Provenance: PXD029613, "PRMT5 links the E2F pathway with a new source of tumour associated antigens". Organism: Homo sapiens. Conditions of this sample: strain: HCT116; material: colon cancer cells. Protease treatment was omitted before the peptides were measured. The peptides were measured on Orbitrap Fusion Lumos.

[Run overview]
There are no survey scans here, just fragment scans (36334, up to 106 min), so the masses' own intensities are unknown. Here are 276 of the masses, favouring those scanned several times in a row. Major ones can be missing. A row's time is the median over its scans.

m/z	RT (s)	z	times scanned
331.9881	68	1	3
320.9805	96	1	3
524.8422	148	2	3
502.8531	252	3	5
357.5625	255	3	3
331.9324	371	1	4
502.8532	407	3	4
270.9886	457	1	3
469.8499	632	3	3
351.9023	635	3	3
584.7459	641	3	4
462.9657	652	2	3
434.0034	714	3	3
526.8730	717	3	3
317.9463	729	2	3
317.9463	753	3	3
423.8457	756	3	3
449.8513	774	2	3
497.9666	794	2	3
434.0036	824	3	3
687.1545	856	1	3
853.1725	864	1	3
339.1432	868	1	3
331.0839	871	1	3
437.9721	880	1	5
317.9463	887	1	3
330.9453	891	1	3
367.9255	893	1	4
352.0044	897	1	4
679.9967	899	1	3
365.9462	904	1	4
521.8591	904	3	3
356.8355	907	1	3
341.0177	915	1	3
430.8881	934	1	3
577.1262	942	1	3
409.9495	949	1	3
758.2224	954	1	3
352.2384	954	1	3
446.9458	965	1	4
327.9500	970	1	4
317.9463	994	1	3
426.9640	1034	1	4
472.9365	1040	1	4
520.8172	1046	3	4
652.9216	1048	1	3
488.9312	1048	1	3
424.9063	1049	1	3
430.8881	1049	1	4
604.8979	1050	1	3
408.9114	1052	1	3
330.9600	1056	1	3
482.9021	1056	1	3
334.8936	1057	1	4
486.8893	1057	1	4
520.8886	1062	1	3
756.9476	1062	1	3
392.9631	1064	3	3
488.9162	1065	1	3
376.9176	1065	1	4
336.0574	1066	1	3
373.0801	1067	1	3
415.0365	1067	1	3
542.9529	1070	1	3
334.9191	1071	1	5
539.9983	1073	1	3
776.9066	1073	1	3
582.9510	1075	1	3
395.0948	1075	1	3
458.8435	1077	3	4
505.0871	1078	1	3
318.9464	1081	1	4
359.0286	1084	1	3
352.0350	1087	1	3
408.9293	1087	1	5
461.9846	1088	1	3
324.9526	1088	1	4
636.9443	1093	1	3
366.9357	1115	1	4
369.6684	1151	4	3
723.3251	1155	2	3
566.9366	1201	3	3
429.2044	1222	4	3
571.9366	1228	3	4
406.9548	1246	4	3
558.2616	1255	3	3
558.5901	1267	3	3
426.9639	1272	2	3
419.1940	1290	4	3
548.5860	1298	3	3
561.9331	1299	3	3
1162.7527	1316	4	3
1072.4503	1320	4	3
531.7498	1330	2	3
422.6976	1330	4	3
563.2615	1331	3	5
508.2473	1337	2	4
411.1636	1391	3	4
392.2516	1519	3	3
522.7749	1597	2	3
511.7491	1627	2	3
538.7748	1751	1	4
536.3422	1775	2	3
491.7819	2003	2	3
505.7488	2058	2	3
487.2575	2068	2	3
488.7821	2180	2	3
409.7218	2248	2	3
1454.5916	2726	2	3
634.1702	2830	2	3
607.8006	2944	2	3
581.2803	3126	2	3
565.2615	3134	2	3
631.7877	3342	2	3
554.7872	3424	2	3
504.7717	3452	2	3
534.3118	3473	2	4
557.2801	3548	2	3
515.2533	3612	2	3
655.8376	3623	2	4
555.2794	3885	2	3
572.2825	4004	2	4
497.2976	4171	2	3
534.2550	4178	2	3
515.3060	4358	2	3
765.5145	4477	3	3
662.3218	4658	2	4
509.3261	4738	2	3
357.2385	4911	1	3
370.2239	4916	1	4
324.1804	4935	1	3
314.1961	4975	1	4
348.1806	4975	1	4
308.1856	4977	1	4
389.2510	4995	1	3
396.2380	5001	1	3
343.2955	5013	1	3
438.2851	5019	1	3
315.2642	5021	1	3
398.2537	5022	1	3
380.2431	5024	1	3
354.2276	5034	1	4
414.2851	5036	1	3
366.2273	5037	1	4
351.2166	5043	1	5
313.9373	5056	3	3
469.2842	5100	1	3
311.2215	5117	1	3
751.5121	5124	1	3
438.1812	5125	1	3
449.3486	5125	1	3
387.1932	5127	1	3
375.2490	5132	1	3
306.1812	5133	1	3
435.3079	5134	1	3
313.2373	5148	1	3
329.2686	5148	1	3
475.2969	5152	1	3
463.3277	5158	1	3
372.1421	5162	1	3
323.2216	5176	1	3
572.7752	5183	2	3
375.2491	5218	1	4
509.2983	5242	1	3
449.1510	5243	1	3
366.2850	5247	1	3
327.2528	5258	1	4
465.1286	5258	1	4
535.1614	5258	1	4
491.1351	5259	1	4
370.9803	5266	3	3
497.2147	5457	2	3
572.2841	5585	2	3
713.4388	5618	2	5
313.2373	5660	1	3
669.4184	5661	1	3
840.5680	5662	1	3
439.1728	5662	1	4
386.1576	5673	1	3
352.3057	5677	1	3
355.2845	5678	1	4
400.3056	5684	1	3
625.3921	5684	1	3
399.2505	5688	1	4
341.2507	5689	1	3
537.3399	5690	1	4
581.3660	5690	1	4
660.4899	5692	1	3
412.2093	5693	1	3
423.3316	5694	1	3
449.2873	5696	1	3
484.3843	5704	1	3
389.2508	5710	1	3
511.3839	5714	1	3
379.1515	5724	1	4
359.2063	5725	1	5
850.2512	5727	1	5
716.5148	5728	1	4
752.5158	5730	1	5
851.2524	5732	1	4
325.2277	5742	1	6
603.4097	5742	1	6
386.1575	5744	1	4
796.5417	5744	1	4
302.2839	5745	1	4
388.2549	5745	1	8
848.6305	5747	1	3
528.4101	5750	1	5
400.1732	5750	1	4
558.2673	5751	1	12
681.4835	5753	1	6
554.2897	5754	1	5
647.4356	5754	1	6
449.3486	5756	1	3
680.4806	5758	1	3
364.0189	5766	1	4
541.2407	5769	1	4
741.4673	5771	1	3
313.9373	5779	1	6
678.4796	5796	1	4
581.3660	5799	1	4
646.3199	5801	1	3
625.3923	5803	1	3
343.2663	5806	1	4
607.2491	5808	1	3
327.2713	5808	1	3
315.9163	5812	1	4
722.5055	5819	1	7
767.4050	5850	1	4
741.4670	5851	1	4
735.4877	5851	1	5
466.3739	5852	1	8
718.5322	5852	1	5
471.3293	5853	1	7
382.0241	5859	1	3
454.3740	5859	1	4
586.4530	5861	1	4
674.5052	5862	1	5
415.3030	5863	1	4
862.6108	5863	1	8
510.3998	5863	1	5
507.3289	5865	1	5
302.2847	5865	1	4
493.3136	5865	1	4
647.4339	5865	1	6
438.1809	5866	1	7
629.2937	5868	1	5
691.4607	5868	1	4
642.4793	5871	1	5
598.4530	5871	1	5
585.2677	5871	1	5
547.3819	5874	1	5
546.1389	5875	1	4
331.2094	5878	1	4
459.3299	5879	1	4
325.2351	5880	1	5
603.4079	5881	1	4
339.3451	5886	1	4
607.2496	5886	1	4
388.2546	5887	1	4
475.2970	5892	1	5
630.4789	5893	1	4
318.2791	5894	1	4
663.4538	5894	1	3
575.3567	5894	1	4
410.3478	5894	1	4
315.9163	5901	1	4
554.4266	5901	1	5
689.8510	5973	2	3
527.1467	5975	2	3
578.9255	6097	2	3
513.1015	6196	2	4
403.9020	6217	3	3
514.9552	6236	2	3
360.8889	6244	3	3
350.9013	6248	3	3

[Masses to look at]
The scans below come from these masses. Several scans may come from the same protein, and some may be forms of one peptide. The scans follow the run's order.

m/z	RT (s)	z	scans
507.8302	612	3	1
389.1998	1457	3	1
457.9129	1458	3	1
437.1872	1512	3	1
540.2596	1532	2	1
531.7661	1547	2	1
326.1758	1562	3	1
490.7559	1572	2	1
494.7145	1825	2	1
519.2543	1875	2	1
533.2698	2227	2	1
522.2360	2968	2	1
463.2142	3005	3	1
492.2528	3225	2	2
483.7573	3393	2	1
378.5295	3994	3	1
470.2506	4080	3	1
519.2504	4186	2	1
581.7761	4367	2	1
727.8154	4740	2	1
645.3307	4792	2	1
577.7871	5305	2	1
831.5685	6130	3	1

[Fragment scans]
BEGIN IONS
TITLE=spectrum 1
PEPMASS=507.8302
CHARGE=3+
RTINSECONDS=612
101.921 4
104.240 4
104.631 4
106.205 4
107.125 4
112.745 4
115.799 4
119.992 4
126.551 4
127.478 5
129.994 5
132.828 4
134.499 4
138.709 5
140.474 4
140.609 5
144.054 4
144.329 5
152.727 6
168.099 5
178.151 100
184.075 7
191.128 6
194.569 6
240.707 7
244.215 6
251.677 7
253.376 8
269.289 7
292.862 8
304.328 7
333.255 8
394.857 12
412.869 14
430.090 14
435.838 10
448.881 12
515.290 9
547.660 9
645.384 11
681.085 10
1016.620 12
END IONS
Assigned peaks: no assignments
Assignment: no peptide assigned

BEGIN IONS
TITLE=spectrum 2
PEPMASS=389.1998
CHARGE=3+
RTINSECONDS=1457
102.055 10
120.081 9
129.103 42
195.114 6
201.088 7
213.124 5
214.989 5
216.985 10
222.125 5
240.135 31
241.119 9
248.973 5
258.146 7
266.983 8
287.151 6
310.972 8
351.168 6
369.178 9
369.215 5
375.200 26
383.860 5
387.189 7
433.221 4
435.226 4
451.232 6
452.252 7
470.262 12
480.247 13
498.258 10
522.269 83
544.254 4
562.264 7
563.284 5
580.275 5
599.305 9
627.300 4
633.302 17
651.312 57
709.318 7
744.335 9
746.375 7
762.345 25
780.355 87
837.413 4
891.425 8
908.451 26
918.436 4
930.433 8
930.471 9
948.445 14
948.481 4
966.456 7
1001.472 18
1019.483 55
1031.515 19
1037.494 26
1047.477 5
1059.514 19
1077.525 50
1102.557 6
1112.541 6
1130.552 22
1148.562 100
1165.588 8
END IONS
Assigned peaks: 375.200 is y3 +REA | 522.269 is y4 +F | 651.312 is y5 +E | 780.355 is y6 +E | 908.451 is y7 +K | 1037.494 is y8 +E | 258.146 is b2 +KE | 201.088 is y2-H2O | 633.302 is y5-H2O | 762.345 is y6-H2O | 891.425 is y7-NH3 | 1019.483 is y8-H2O | 240.135 is b2-H2O | 241.119 is b2-NH3 | 369.215 is b3-NH3 | 498.258 is b4-NH3 | 627.300 is b5-NH3 | 930.471 is b7-NH3 | 1059.514 is b8-NH3 | 1165.588 is precursor | 369.178 is int(EKE-H2O) | 387.189 is int(EKE) | 433.221 is int(EFR) | 562.264 is int(EEFR) | 102.055 is imm E | 120.081 is imm F
Assignment: KEKEEFREA
Certainty: near certain, 99%
Other contenders: n/a

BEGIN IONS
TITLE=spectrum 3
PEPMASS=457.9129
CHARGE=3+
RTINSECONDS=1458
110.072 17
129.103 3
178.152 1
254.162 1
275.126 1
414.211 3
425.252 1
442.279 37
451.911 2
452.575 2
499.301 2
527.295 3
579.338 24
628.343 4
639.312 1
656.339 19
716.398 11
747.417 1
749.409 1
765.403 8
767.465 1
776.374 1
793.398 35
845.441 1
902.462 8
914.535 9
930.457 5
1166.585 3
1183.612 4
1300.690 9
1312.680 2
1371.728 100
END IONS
Assigned peaks: 442.279 is y4 | 579.338 is y5 +H | 716.398 is y6 +H | 845.441 is y7 +E | 414.211 is b3 +REQ | 527.295 is b4 +I | 656.339 is b5 +E | 793.398 is b6 +H | 930.457 is b7 +H | 1183.612 is b9 +PR | 425.252 is y4-NH3 | 639.312 is b5-NH3 | 776.374 is b6-NH3 | 1166.585 is b9-NH3 | 499.301 is a4 | 628.343 is a5 | 765.403 is a6 | 902.462 is a7 | 451.911 is precursor-H2O(3+) | 1371.728 is precursor | 254.162 is int(PR) | 275.126 is int(HH) | 110.072 is imm H
Assignment: REQIEHHPRVA
Certainty: near certain, 99%
Other contenders: n/a

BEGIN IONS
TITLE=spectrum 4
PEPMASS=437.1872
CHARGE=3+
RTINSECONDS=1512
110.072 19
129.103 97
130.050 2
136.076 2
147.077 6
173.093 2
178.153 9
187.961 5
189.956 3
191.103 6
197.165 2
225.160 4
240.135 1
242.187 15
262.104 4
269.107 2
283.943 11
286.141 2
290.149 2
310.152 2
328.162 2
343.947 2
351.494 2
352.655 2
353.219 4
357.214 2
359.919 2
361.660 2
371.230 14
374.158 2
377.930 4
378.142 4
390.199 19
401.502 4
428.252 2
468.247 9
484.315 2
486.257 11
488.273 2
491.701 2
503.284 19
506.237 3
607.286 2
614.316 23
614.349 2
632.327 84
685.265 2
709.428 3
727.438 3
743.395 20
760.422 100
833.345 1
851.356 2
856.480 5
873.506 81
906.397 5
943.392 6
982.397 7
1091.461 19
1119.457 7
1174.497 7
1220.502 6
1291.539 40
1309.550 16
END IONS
Assigned peaks: 191.103 is y2 +TA | 328.162 is y3 +H | 378.142 is b3 +[Gln->pyro-Glu]-QEH | 506.237 is b4 +K | 607.286 is b5 +T | 361.660 is b6(2+) +D | 851.356 is b7 +E | 982.397 is b8 +M | 491.701 is b8(2+) | 1119.457 is b9 +H | 1220.502 is b10 +T | 173.093 is y2-H2O | 310.152 is y3-H2O | 685.265 is y6-H2O | 352.655 is b6-H2O(2+) | 833.345 is b7-H2O | 1091.461 is a9 | 1309.550 is precursor | 110.072 is imm H
Assignment: [Gln->pyro-Glu]-QEHKTDEMHTA
Certainty: very likely, 90%
Other contenders: n/a

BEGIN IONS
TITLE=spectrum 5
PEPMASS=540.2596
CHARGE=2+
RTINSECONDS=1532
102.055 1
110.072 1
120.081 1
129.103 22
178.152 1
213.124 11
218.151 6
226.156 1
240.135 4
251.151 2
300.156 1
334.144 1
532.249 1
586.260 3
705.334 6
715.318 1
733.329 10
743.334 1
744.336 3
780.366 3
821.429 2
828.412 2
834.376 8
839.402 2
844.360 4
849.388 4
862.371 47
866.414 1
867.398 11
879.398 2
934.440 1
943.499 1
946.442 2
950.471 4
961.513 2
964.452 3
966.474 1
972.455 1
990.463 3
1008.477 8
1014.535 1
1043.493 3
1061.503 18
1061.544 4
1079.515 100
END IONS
Assigned peaks: 218.151 is y2 +KA | 821.429 is y7 | 950.471 is y8 +E | 586.260 is b5 | 733.329 is b6 +F | 862.371 is b7 +E | 990.463 is b8 +K | 715.318 is b6-H2O | 844.360 is b7-H2O | 972.455 is b8-H2O | 102.055 is a1 | 705.334 is a6 | 834.376 is a7 | 1079.515 is precursor | 120.081 is imm F
Assignment: EERGNFEKA
Certainty: near certain, 99%
Other contenders: n/a

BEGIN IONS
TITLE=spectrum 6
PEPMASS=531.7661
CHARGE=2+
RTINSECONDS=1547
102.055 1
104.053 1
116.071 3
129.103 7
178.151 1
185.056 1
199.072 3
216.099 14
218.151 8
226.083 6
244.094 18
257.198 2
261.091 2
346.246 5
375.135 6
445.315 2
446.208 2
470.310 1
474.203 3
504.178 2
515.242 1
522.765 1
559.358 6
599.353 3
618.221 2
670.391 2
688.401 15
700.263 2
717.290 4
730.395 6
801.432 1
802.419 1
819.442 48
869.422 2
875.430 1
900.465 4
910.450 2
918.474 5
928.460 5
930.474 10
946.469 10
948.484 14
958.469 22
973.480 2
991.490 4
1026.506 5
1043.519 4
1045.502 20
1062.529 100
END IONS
Assigned peaks: 218.151 is y2 +KA | 346.246 is y3 +K | 445.315 is y4 +V | 559.358 is y5 +N | 688.401 is y6 +E | 819.442 is y7 +M | 948.484 is y8 +E | 244.094 is b2 +NE | 375.135 is b3 +M | 504.178 is b4 +E | 618.221 is b5 +N | 717.290 is b6 +V | 973.480 is b8 +KK | 670.391 is y6-H2O | 801.432 is y7-H2O | 802.419 is y7-NH3 | 930.474 is y8-H2O | 226.083 is b2-H2O | 700.263 is b6-NH3 | 216.099 is a2 | 522.765 is precursor-H2O(2+) | 1062.529 is precursor | 257.198 is int(KK) | 261.091 is int(EM) | 470.310 is int(NVKK) | 474.203 is int(MENV) | 102.055 is imm E | 104.053 is imm M
Assignment: NEMENVKKA
Certainty: near certain, 99%
Other contenders: n/a

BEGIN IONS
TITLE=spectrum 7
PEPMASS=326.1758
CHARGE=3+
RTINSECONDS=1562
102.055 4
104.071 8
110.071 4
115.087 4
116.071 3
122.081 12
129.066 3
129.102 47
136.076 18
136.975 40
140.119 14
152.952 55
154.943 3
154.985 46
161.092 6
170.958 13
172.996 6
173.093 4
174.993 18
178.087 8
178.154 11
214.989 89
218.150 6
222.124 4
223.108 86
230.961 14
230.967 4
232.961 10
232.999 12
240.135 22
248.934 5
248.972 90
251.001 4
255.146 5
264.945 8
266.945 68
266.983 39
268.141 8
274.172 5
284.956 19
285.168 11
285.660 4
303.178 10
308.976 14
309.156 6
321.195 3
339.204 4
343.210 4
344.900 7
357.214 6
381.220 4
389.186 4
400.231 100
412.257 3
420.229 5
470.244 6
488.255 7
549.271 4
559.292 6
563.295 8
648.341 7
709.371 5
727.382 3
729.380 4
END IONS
Assigned peaks: 161.092 is y2 +AA | 420.229 is y4 +KM | 549.271 is y5 +E | 648.341 is y6 +V | 173.093 is a2 | 102.055 is imm E
Assignment: AEKVEKMAA
Certainty: very likely, 90%
Other contenders: n/a

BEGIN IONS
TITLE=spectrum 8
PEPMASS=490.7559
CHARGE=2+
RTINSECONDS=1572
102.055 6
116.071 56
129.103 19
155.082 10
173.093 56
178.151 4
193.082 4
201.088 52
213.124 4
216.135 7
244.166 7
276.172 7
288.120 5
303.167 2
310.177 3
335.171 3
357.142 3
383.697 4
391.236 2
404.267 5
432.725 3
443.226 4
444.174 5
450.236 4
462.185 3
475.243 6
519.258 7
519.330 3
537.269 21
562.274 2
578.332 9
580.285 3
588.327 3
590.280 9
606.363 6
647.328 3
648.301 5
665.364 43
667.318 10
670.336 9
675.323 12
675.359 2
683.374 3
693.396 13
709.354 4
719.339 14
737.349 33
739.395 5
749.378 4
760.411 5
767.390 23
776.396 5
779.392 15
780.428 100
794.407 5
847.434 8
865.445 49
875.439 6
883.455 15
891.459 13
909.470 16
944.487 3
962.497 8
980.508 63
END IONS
Assigned peaks: 116.071 is y1 +P | 244.166 is y2 +K | 391.236 is y3 +F | 519.330 is y4 +K | 606.363 is y5 +S | 693.396 is y6 +S | 780.428 is y7 +S | 909.470 is y8 +E | 201.088 is b2 +AE | 288.120 is b3 +S | 462.185 is b5 +SS | 590.280 is b6 +K | 737.349 is b7 +F | 865.445 is b8 +K | 891.459 is y8-H2O | 357.142 is b4-H2O | 444.174 is b5-H2O | 719.339 is b7-H2O | 847.434 is b8-H2O | 173.093 is a2 | 709.354 is a7 | 980.508 is precursor | 216.135 is int(SK) | 276.172 is int(KF) | 303.167 is int(SSK) | 404.267 is int(KFK) | 450.236 is int(SSKF) | 102.055 is imm E
Assignment: AESSSKFKP
Certainty: near certain, 99%
Other contenders: n/a

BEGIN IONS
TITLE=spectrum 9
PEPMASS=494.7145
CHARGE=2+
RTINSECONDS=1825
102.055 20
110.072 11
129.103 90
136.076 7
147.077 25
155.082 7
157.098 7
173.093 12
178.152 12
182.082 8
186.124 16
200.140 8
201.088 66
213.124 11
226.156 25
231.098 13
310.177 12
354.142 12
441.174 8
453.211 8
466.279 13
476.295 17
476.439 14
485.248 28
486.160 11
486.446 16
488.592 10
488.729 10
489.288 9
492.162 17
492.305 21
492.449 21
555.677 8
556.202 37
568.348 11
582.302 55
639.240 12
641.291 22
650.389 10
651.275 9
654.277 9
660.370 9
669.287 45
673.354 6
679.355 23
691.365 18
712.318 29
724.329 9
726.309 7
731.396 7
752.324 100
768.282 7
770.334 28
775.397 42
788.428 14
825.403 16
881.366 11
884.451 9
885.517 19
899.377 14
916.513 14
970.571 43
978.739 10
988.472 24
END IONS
Assigned peaks: 354.142 is b3 +SEH | 441.174 is b4 +S | 556.202 is b5 +D | 669.287 is b6 +L | 770.334 is b7 +T | 899.377 is b8 +E | 201.088 is y2-H2O | 651.275 is b6-H2O | 752.324 is b7-H2O | 881.366 is b8-H2O | 641.291 is a6 | 453.211 is int(HSDL) | 102.055 is imm E | 110.072 is imm H
Assignment: SEHSDLTEA
Certainty: near certain, 99%
Other contenders: n/a

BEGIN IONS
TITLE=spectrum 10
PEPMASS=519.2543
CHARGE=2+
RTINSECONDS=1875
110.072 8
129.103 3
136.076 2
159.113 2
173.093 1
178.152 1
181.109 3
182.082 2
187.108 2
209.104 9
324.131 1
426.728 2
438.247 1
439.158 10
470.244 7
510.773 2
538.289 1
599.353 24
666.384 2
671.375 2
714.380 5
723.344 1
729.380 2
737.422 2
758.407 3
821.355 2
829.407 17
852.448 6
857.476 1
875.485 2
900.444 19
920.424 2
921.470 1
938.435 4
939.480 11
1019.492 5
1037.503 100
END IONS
Assigned peaks: 599.353 is y5 | 714.380 is y6 +D | 829.407 is y7 +D | 900.444 is y8 +A | 209.104 is b2 +HA | 324.131 is b3 +D | 439.158 is b4 +D | 821.355 is b7 +PER | 920.424 is b8 +V | 181.109 is a2 | 1037.503 is precursor | 110.072 is imm H
Assignment: HADDPERVV
Certainty: near certain, 99%
Other contenders: n/a
Probably co-isolated: VSDAKLDKY (2+, m/z 519.78): 182.082 is y1 | 187.108 is b2 | 538.289 is y4 | 666.384 is y5 | 729.380 is b7 | 737.422 is y6 | 852.448 is y7 | 857.476 is b8 | 939.480 is y8

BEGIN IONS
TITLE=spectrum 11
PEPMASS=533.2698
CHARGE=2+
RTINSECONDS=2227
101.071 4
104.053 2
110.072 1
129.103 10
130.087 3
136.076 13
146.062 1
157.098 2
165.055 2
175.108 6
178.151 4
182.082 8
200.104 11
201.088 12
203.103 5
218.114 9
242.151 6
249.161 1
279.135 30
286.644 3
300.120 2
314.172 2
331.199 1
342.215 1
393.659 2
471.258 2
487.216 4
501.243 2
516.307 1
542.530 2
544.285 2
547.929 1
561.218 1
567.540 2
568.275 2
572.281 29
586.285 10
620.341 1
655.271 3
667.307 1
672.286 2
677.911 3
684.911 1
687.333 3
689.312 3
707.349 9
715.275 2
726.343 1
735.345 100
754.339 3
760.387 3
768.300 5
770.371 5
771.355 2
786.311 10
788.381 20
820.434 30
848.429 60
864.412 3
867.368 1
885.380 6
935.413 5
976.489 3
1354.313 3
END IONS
Assigned peaks: 218.114 is y2 +QA | 331.199 is y3 +I | 501.243 is b4 | 572.281 is b5 +A | 286.644 is b5(2+) | 735.345 is b6 +Y | 848.429 is b7 +I | 976.489 is b8 +Q | 200.104 is y2-H2O | 201.088 is y2-NH3 | 314.172 is y3-NH3 | 544.285 is a5 | 707.349 is a6 | 820.434 is a7 | 242.151 is int(IQ) | 101.071 is imm Q | 136.076 is imm Y
Assignment: RENTAYIQA
Certainty: very likely, 95%
Other contenders: n/a
Probably co-isolated: TTDENKVPY (2+, m/z 533.76): 182.082 is y1 | 203.103 is b2 | 279.135 is y2 | 561.218 is b5 | 620.341 is y5 | 689.312 is b6 | 788.381 is b7 | 864.412 is y7

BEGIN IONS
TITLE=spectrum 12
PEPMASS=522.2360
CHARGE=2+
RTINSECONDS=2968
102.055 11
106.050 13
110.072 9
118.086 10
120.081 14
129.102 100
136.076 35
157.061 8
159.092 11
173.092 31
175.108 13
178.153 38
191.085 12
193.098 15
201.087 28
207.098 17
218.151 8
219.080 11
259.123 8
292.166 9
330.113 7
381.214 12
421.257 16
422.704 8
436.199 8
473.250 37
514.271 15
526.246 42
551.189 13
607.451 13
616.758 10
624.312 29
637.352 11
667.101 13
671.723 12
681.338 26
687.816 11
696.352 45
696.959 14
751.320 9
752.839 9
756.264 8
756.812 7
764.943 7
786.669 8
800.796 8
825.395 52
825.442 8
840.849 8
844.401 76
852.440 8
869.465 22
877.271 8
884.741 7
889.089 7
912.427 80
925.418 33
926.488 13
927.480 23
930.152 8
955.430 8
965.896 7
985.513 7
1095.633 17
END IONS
Assigned peaks: 526.246 is y4 | 696.352 is y6 +GL | 825.395 is y7 +E | 912.427 is y8 +S | 219.080 is b2 +MS | 330.113 is b3-H2O | 191.085 is a2 | 102.055 is imm E | 136.076 is imm Y
Assignment: MSEGLGMRY
Certainty: very likely, 95%
Other contenders: n/a

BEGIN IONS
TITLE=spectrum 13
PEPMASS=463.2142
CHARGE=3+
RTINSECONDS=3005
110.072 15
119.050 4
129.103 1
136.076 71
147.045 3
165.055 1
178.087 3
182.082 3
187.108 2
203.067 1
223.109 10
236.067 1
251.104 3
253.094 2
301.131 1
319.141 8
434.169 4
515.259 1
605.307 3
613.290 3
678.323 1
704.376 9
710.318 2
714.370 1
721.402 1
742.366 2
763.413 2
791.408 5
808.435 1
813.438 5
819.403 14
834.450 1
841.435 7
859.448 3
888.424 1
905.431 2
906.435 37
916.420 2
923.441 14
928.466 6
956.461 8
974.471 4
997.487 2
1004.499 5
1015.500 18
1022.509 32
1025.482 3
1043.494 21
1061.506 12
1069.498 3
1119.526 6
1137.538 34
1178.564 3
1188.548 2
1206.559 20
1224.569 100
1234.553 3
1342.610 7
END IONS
Assigned peaks: 182.082 is y1 +Y | 319.141 is y2 +H | 434.169 is y3 +D | 710.318 is y5 +YI | 923.441 is y7 +GR | 1022.509 is y8 +V | 1137.538 is y9 +D | 1224.569 is y10 +S | 251.104 is b2 +YS | 678.323 is b6 | 1069.498 is b9 +YID | 1206.559 is b10 +H | 301.131 is y2-H2O | 905.431 is y7-H2O | 1004.499 is y8-H2O | 1119.526 is y9-H2O | 1188.548 is b10-H2O | 223.109 is a2 | 1178.564 is a10 | 203.067 is int(SD) | 253.094 is int(DH) | 110.072 is imm H | 136.076 is imm Y
Assignment: YSDVGRYIDHY
Certainty: near certain, 99%
Other contenders: n/a

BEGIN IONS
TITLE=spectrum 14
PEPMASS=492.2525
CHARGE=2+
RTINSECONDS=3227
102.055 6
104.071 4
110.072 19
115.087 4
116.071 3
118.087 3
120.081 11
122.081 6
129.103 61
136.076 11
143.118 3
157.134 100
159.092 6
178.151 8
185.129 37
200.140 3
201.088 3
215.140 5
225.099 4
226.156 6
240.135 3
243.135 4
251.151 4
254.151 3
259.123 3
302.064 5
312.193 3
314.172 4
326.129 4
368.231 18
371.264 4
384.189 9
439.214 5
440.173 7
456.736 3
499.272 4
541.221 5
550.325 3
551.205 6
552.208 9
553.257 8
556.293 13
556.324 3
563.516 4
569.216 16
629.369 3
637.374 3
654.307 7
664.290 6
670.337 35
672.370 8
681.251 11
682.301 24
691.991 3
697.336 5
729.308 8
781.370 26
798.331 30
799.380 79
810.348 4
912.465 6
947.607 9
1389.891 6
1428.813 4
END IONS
Assigned peaks: 118.087 is y1 +V | 368.231 is y3 +HL | 499.272 is y4 +M | 556.293 is y5 +G | 670.337 is y6 +N | 799.380 is y7 +E | 912.465 is y8 +L | 456.736 is y8(2+) | 185.129 is b2 +AL | 314.172 is b3 +E | 781.370 is y7-H2O | 157.134 is a2 | 215.140 is int(LE-CO) | 243.135 is int(LE) | 251.151 is int(HL) | 326.129 is int(GMH) | 439.214 is int(GMHL) | 440.173 is int(NGMH) | 102.055 is imm E | 110.072 is imm H
Assignment: ALENGMHLV
Certainty: near certain, 99%
Other contenders: n/a

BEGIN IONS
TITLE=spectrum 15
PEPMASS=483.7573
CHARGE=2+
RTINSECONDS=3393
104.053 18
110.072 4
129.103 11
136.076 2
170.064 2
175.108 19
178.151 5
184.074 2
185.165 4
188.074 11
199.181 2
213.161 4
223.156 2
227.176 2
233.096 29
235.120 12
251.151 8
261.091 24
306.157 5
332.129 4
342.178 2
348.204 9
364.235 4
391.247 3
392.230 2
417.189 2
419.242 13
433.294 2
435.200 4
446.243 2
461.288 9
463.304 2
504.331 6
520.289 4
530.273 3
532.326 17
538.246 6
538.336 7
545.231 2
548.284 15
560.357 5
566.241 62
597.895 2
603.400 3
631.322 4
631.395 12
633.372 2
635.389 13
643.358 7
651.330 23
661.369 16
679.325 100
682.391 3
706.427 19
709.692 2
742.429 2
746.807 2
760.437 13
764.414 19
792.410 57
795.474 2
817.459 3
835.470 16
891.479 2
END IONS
Assigned peaks: 175.108 is y2 +VG | 538.336 is y5 +HII | 635.389 is y6 +P | 706.427 is y7 +A | 835.470 is y8 +E | 261.091 is b2 +ME | 332.129 is b3 +A | 566.241 is b5 +PH | 679.325 is b6 +I | 792.410 is b7 +I | 891.479 is b8 +V | 446.243 is b8(2+) | 817.459 is y8-H2O | 233.096 is a2 | 538.246 is a5 | 651.330 is a6 | 764.414 is a7 | 185.165 is int(IV-CO) | 199.181 is int(II-CO) | 213.161 is int(IV) | 223.156 is int(HI-CO) | 227.176 is int(II) | 235.120 is int(PH) | 251.151 is int(HI) | 306.157 is int(APH) | 348.204 is int(PHI) | 364.235 is int(HII) | 419.242 is int(APHI) | 435.200 is int(EAPH) | 461.288 is int(PHII) | 463.304 is int(HIIV) | 560.357 is int(PHIIV) | 104.053 is imm M | 110.072 is imm H
Assignment: MEAPHIIVG
Certainty: near certain, 99%
Other contenders: n/a

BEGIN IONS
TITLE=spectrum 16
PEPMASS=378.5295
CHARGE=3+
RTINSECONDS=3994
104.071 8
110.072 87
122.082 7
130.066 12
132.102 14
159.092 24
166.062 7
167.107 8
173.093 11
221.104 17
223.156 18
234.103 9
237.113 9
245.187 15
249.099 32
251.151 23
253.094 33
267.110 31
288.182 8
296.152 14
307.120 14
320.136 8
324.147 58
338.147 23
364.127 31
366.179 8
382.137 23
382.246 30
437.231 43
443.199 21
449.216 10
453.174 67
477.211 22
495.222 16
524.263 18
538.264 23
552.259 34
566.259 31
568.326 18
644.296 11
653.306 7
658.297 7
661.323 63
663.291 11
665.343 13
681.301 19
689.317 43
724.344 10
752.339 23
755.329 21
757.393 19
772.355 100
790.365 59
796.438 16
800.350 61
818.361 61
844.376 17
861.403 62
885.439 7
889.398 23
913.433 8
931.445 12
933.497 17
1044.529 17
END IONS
Assigned peaks: 132.102 is y1 +I | 245.187 is y2 +I | 382.246 is y3 +H | 568.326 is y4 +W | 796.438 is y6 +DL | 933.497 is y7 +H | 338.147 is b3 +AEH | 453.174 is b4 +D | 566.259 is b5 +L | 752.339 is b6 +W | 889.398 is b7 +H | 1044.529 is y8-H2O | 320.136 is b3-H2O | 173.093 is a2 | 538.264 is a5 | 724.344 is a6 | 861.403 is a7 | 364.127 is int(EHD-H2O) | 366.179 is int(HDL) | 382.137 is int(EHD) | 437.231 is int(LWH) | 495.222 is int(EHDL) | 552.259 is int(HDLW) | 110.072 is imm H | 159.092 is imm W
Assignment: AEHDLWHII
Certainty: near certain, 99%
Other contenders: n/a

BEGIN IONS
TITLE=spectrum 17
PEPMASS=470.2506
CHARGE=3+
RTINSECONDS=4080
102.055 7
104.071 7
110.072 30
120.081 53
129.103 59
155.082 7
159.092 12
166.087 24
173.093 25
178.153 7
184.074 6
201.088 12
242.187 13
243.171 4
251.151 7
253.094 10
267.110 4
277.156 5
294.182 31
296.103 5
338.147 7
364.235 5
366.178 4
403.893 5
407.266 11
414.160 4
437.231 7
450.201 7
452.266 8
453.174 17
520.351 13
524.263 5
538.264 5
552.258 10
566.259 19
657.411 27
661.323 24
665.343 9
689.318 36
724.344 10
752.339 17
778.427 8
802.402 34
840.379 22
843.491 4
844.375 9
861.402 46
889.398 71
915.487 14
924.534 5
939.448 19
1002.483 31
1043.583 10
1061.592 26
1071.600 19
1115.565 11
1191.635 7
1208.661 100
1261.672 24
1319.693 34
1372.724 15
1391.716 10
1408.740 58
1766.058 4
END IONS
Compared with scan 16, this peptide measures about 275.16 Da heavier. The peaks in common include scan 16's b3, b4, b5, b6 and b7. Moved by the same mass: scan 16's y1 to 407.266 (y3 here), y2 to 520.351 (y4 here), y3 to 657.411 (y5 here), y4 to 843.491 (y6 here), y6 to 1071.600 (y8 here).
Assigned peaks: 166.087 is y1 +F | 294.182 is y2 +K | 407.266 is y3 +I | 520.351 is y4 +I | 657.411 is y5 +H | 843.491 is y6 +W | 1071.600 is y8 +DL | 1208.661 is y9 +H | 201.088 is b2 +AE | 338.147 is b3 +H | 453.174 is b4 +D | 566.259 is b5 +L | 752.339 is b6 +W | 889.398 is b7 +H | 1002.483 is b8 +I | 1115.565 is b9 +I | 277.156 is y2-NH3 | 1191.635 is y9-NH3 | 1319.693 is y10-H2O | 173.093 is a2 | 538.264 is a5 | 724.344 is a6 | 861.402 is a7 | 1408.740 is precursor | 242.187 is int(IK) | 251.151 is int(HI) | 253.094 is int(HD) | 267.110 is int(EH) | 364.235 is int(HII) | 366.178 is int(HDL) | 437.231 is int(LWH) | 552.258 is int(HDLW) | 102.055 is imm E | 110.072 is imm H | 120.081 is imm F | 159.092 is imm W
Assignment: AEHDLWHIIKF
Certainty: near certain, 99%
Other contenders: n/a

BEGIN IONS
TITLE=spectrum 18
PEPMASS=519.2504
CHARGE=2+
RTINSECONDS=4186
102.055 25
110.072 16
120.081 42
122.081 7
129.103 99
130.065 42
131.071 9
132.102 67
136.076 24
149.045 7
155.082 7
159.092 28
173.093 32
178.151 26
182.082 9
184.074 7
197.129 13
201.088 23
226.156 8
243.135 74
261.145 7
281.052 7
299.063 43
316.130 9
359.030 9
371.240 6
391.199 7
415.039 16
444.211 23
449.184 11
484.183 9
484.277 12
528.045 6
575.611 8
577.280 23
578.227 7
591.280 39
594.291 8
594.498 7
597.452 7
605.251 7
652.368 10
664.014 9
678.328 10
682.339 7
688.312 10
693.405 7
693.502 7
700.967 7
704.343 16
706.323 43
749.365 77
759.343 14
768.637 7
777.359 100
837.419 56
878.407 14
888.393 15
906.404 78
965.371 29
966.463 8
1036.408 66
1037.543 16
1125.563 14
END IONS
Assigned peaks: 132.102 is y1 +L | 261.145 is y2 +E | 594.291 is y4 +FW | 837.419 is y6 +KD | 966.463 is y7 +E | 201.088 is b2 +AE | 444.211 is b4 +KD | 591.280 is b5 +F | 777.359 is b6 +W | 906.404 is b7 +E | 243.135 is y2-H2O | 759.343 is b6-H2O | 888.393 is b7-H2O | 173.093 is a2 | 749.365 is a6 | 878.407 is a7 | 316.130 is int(WE) | 391.199 is int(KDF) | 449.184 is int(DFW) | 577.280 is int(KDFW) | 578.227 is int(DFWE) | 102.055 is imm E | 120.081 is imm F | 159.092 is imm W
Assignment: AEKDFWEL
Certainty: near certain, 99%
Other contenders: n/a

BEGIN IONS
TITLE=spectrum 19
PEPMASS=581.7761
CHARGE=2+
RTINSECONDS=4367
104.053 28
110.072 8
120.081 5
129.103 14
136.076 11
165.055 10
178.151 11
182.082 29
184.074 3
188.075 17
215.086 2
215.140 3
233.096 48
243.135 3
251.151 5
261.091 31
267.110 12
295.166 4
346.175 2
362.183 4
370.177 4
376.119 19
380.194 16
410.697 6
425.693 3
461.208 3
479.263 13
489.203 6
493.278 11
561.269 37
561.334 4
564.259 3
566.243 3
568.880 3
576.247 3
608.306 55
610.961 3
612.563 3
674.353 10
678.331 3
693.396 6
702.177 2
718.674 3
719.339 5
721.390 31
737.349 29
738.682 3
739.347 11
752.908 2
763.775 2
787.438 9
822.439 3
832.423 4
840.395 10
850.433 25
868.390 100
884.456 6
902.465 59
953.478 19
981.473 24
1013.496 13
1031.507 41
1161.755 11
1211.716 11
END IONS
Assigned peaks: 182.082 is y1 +Y | 295.166 is y2 +I | 561.269 is y4 +HE | 674.353 is y5 +I | 787.438 is y6 +L | 902.465 is y7 +D | 1031.507 is y8 +E | 261.091 is b2 +ME | 376.119 is b3 +D | 489.203 is b4 +L | 739.347 is b6 +IH | 370.177 is b6(2+) | 868.390 is b7 +E | 981.473 is b8 +I | 884.456 is y7-H2O | 1013.496 is y8-H2O | 425.693 is b7-H2O(2+) | 233.096 is a2 | 461.208 is a4 | 840.395 is a7 | 953.478 is a8 | 215.140 is int(EI-CO) | 243.135 is int(EI) | 251.151 is int(IH) | 267.110 is int(HE) | 362.183 is int(IHE-H2O) | 380.194 is int(IHE) | 479.263 is int(DLIH) | 493.278 is int(LIHE) | 104.053 is imm M | 110.072 is imm H | 136.076 is imm Y
Assignment: MEDLIHEIY
Certainty: near certain, 99%
Other contenders: n/a

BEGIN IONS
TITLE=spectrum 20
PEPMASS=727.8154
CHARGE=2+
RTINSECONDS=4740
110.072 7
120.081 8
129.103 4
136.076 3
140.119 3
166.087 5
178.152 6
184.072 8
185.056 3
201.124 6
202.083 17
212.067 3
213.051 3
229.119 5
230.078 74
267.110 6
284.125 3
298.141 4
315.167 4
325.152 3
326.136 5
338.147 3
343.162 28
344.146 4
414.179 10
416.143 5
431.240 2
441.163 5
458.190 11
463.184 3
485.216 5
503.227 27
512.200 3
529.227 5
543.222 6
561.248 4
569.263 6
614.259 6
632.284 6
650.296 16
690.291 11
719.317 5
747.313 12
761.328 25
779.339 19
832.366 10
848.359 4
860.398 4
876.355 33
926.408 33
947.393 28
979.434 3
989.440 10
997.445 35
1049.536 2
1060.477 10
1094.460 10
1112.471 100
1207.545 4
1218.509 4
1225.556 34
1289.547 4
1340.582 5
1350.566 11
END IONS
Assigned peaks: 166.087 is y1 +F | 503.227 is y4 +HEA | 650.296 is y5 +F | 779.339 is y6 +E | 926.408 is y7 +F | 997.445 is y8 +A | 1112.471 is y9 +D | 1225.556 is y10 +I | 1340.582 is y11 +D | 230.078 is b2 +ND | 343.162 is b3 +I | 458.190 is b4 +D | 529.227 is b5 +A | 1218.509 is b10 | 1289.547 is b11 +A | 485.216 is y4-H2O | 632.284 is y5-H2O | 761.328 is y6-H2O | 979.434 is y8-H2O | 1094.460 is y9-H2O | 1207.545 is y10-H2O | 212.067 is b2-H2O | 213.051 is b2-NH3 | 325.152 is b3-H2O | 326.136 is b3-NH3 | 441.163 is b4-NH3 | 512.200 is b5-NH3 | 202.083 is a2 | 315.167 is a3 | 201.124 is int(DI-CO) | 229.119 is int(DI) | 267.110 is int(HE) | 338.147 is int(HEA) | 344.146 is int(DID) | 414.179 is int(EFH) | 463.184 is int(DAFE) | 543.222 is int(EFHE) | 561.248 is int(FEFH) | 110.072 is imm H | 120.081 is imm F
Assignment: NDIDAFEFHEAF
Certainty: near certain, 99%
Other contenders: n/a

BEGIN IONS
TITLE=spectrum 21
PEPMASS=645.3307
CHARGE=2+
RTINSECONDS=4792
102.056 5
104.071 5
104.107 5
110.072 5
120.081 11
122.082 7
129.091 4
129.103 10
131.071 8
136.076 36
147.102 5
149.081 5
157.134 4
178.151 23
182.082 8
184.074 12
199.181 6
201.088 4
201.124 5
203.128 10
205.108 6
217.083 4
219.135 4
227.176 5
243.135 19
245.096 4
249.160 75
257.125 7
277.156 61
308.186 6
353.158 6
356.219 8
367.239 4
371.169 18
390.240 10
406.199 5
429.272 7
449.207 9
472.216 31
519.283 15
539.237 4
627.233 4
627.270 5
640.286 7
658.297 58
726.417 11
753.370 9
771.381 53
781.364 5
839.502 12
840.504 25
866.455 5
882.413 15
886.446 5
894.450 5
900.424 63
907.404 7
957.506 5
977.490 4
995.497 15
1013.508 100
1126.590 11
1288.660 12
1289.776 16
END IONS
Assigned peaks: 257.125 is y2 +HT | 371.169 is y4 +GG | 472.216 is y5 +T | 658.297 is y6 +W | 771.381 is y7 +L | 900.424 is y8 +E | 1013.508 is y9 +L | 1126.590 is y10 +L | 277.156 is b2 +YL | 390.240 is b3 +L | 519.283 is b4 +E | 102.056 is y1-H2O | 353.158 is y4-H2O | 640.286 is y6-H2O | 753.370 is y7-H2O | 882.413 is y8-H2O | 995.497 is y9-H2O | 249.160 is a2 | 199.181 is int(LL-CO) | 227.176 is int(LL) | 243.135 is int(LE) | 356.219 is int(LLE) | 110.072 is imm H | 136.076 is imm Y
Assignment: YLLELWTGGHT
Certainty: near certain, 99%
Other contenders: n/a

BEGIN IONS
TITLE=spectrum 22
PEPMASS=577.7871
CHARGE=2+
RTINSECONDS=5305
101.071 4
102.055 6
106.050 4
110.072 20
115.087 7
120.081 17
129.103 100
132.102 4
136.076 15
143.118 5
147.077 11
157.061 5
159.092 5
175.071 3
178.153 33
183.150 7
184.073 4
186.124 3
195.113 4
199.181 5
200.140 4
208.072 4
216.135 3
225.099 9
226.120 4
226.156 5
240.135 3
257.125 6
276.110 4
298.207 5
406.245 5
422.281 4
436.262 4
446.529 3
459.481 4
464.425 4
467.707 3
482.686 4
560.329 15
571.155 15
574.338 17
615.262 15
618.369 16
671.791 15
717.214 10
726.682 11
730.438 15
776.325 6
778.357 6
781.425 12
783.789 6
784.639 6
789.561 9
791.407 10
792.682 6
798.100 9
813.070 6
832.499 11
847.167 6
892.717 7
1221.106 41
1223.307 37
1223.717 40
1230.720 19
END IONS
Assigned peaks: no assignments
Assignment: no peptide assigned

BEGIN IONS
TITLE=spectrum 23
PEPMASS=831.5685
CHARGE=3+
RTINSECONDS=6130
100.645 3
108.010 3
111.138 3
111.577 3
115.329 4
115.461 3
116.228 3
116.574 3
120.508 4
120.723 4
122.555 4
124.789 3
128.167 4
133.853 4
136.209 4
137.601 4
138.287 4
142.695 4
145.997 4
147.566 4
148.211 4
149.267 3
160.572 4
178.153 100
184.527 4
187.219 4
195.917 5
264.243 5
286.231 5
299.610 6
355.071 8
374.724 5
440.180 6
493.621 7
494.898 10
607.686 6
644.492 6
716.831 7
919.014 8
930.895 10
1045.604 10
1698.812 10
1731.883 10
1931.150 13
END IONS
Assigned peaks: no assignments
Assignment: unassigned

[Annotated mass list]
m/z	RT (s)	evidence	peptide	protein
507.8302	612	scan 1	unknown	-
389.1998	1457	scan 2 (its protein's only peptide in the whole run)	KEKEEFREA	MARK2 (rests on one peptide)
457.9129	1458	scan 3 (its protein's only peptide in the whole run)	REQIEHHPRVA	KIF15 (rests on one peptide)
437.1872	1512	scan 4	[Gln->pyro-Glu]-QEHKTDEMHTA	ANKRD17 (or a close relative)
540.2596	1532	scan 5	EERGNFEKA	ZNF462
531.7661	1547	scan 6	NEMENVKKA	L3MBTL3
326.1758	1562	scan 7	AEKVEKMAA	ZNF638
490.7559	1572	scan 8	AESSSKFKP	ZNF638
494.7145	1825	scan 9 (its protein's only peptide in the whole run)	SEHSDLTEA	USP53 (rests on one peptide)
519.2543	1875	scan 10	HADDPERVV	DOHH
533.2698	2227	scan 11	RENTAYIQA	DHX40
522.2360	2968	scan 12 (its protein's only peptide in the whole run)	MSEGLGMRY	CRYL1 (rests on one peptide)
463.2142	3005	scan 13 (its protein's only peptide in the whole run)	YSDVGRYIDHY	FBXO3 (rests on one peptide)
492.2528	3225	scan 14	ALENGMHLV	ARHGAP29
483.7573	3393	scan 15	MEAPHIIVG	EIF4A1
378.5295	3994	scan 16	AEHDLWHII	CDK8 (or a close relative)
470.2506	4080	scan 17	AEHDLWHIIKF	CDK8 (or a close relative)
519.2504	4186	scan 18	AEKDFWEL	PRKDC
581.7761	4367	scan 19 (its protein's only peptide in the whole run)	MEDLIHEIY	RPL7 (rests on one peptide)
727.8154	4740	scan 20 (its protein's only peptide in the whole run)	NDIDAFEFHEAF	HADHB (rests on one peptide)
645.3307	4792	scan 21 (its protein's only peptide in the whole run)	YLLELWTGGHT	SEMA3E (rests on one peptide)
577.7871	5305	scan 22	unknown	-
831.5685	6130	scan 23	unknown	-

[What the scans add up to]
- Scans 7 and 8: 2 peptides of Zinc finger protein 638 (ZNF638, Q14966). These scans cover residues 1340-1348 and 1450-1458 of its 1978 residues.
- Scans 16 and 17: 2 peptides of Cyclin-dependent kinase 8 (CDK8, P49336). These scans cover residues 100-110 of its 464 residues. Each could also come from a close relative.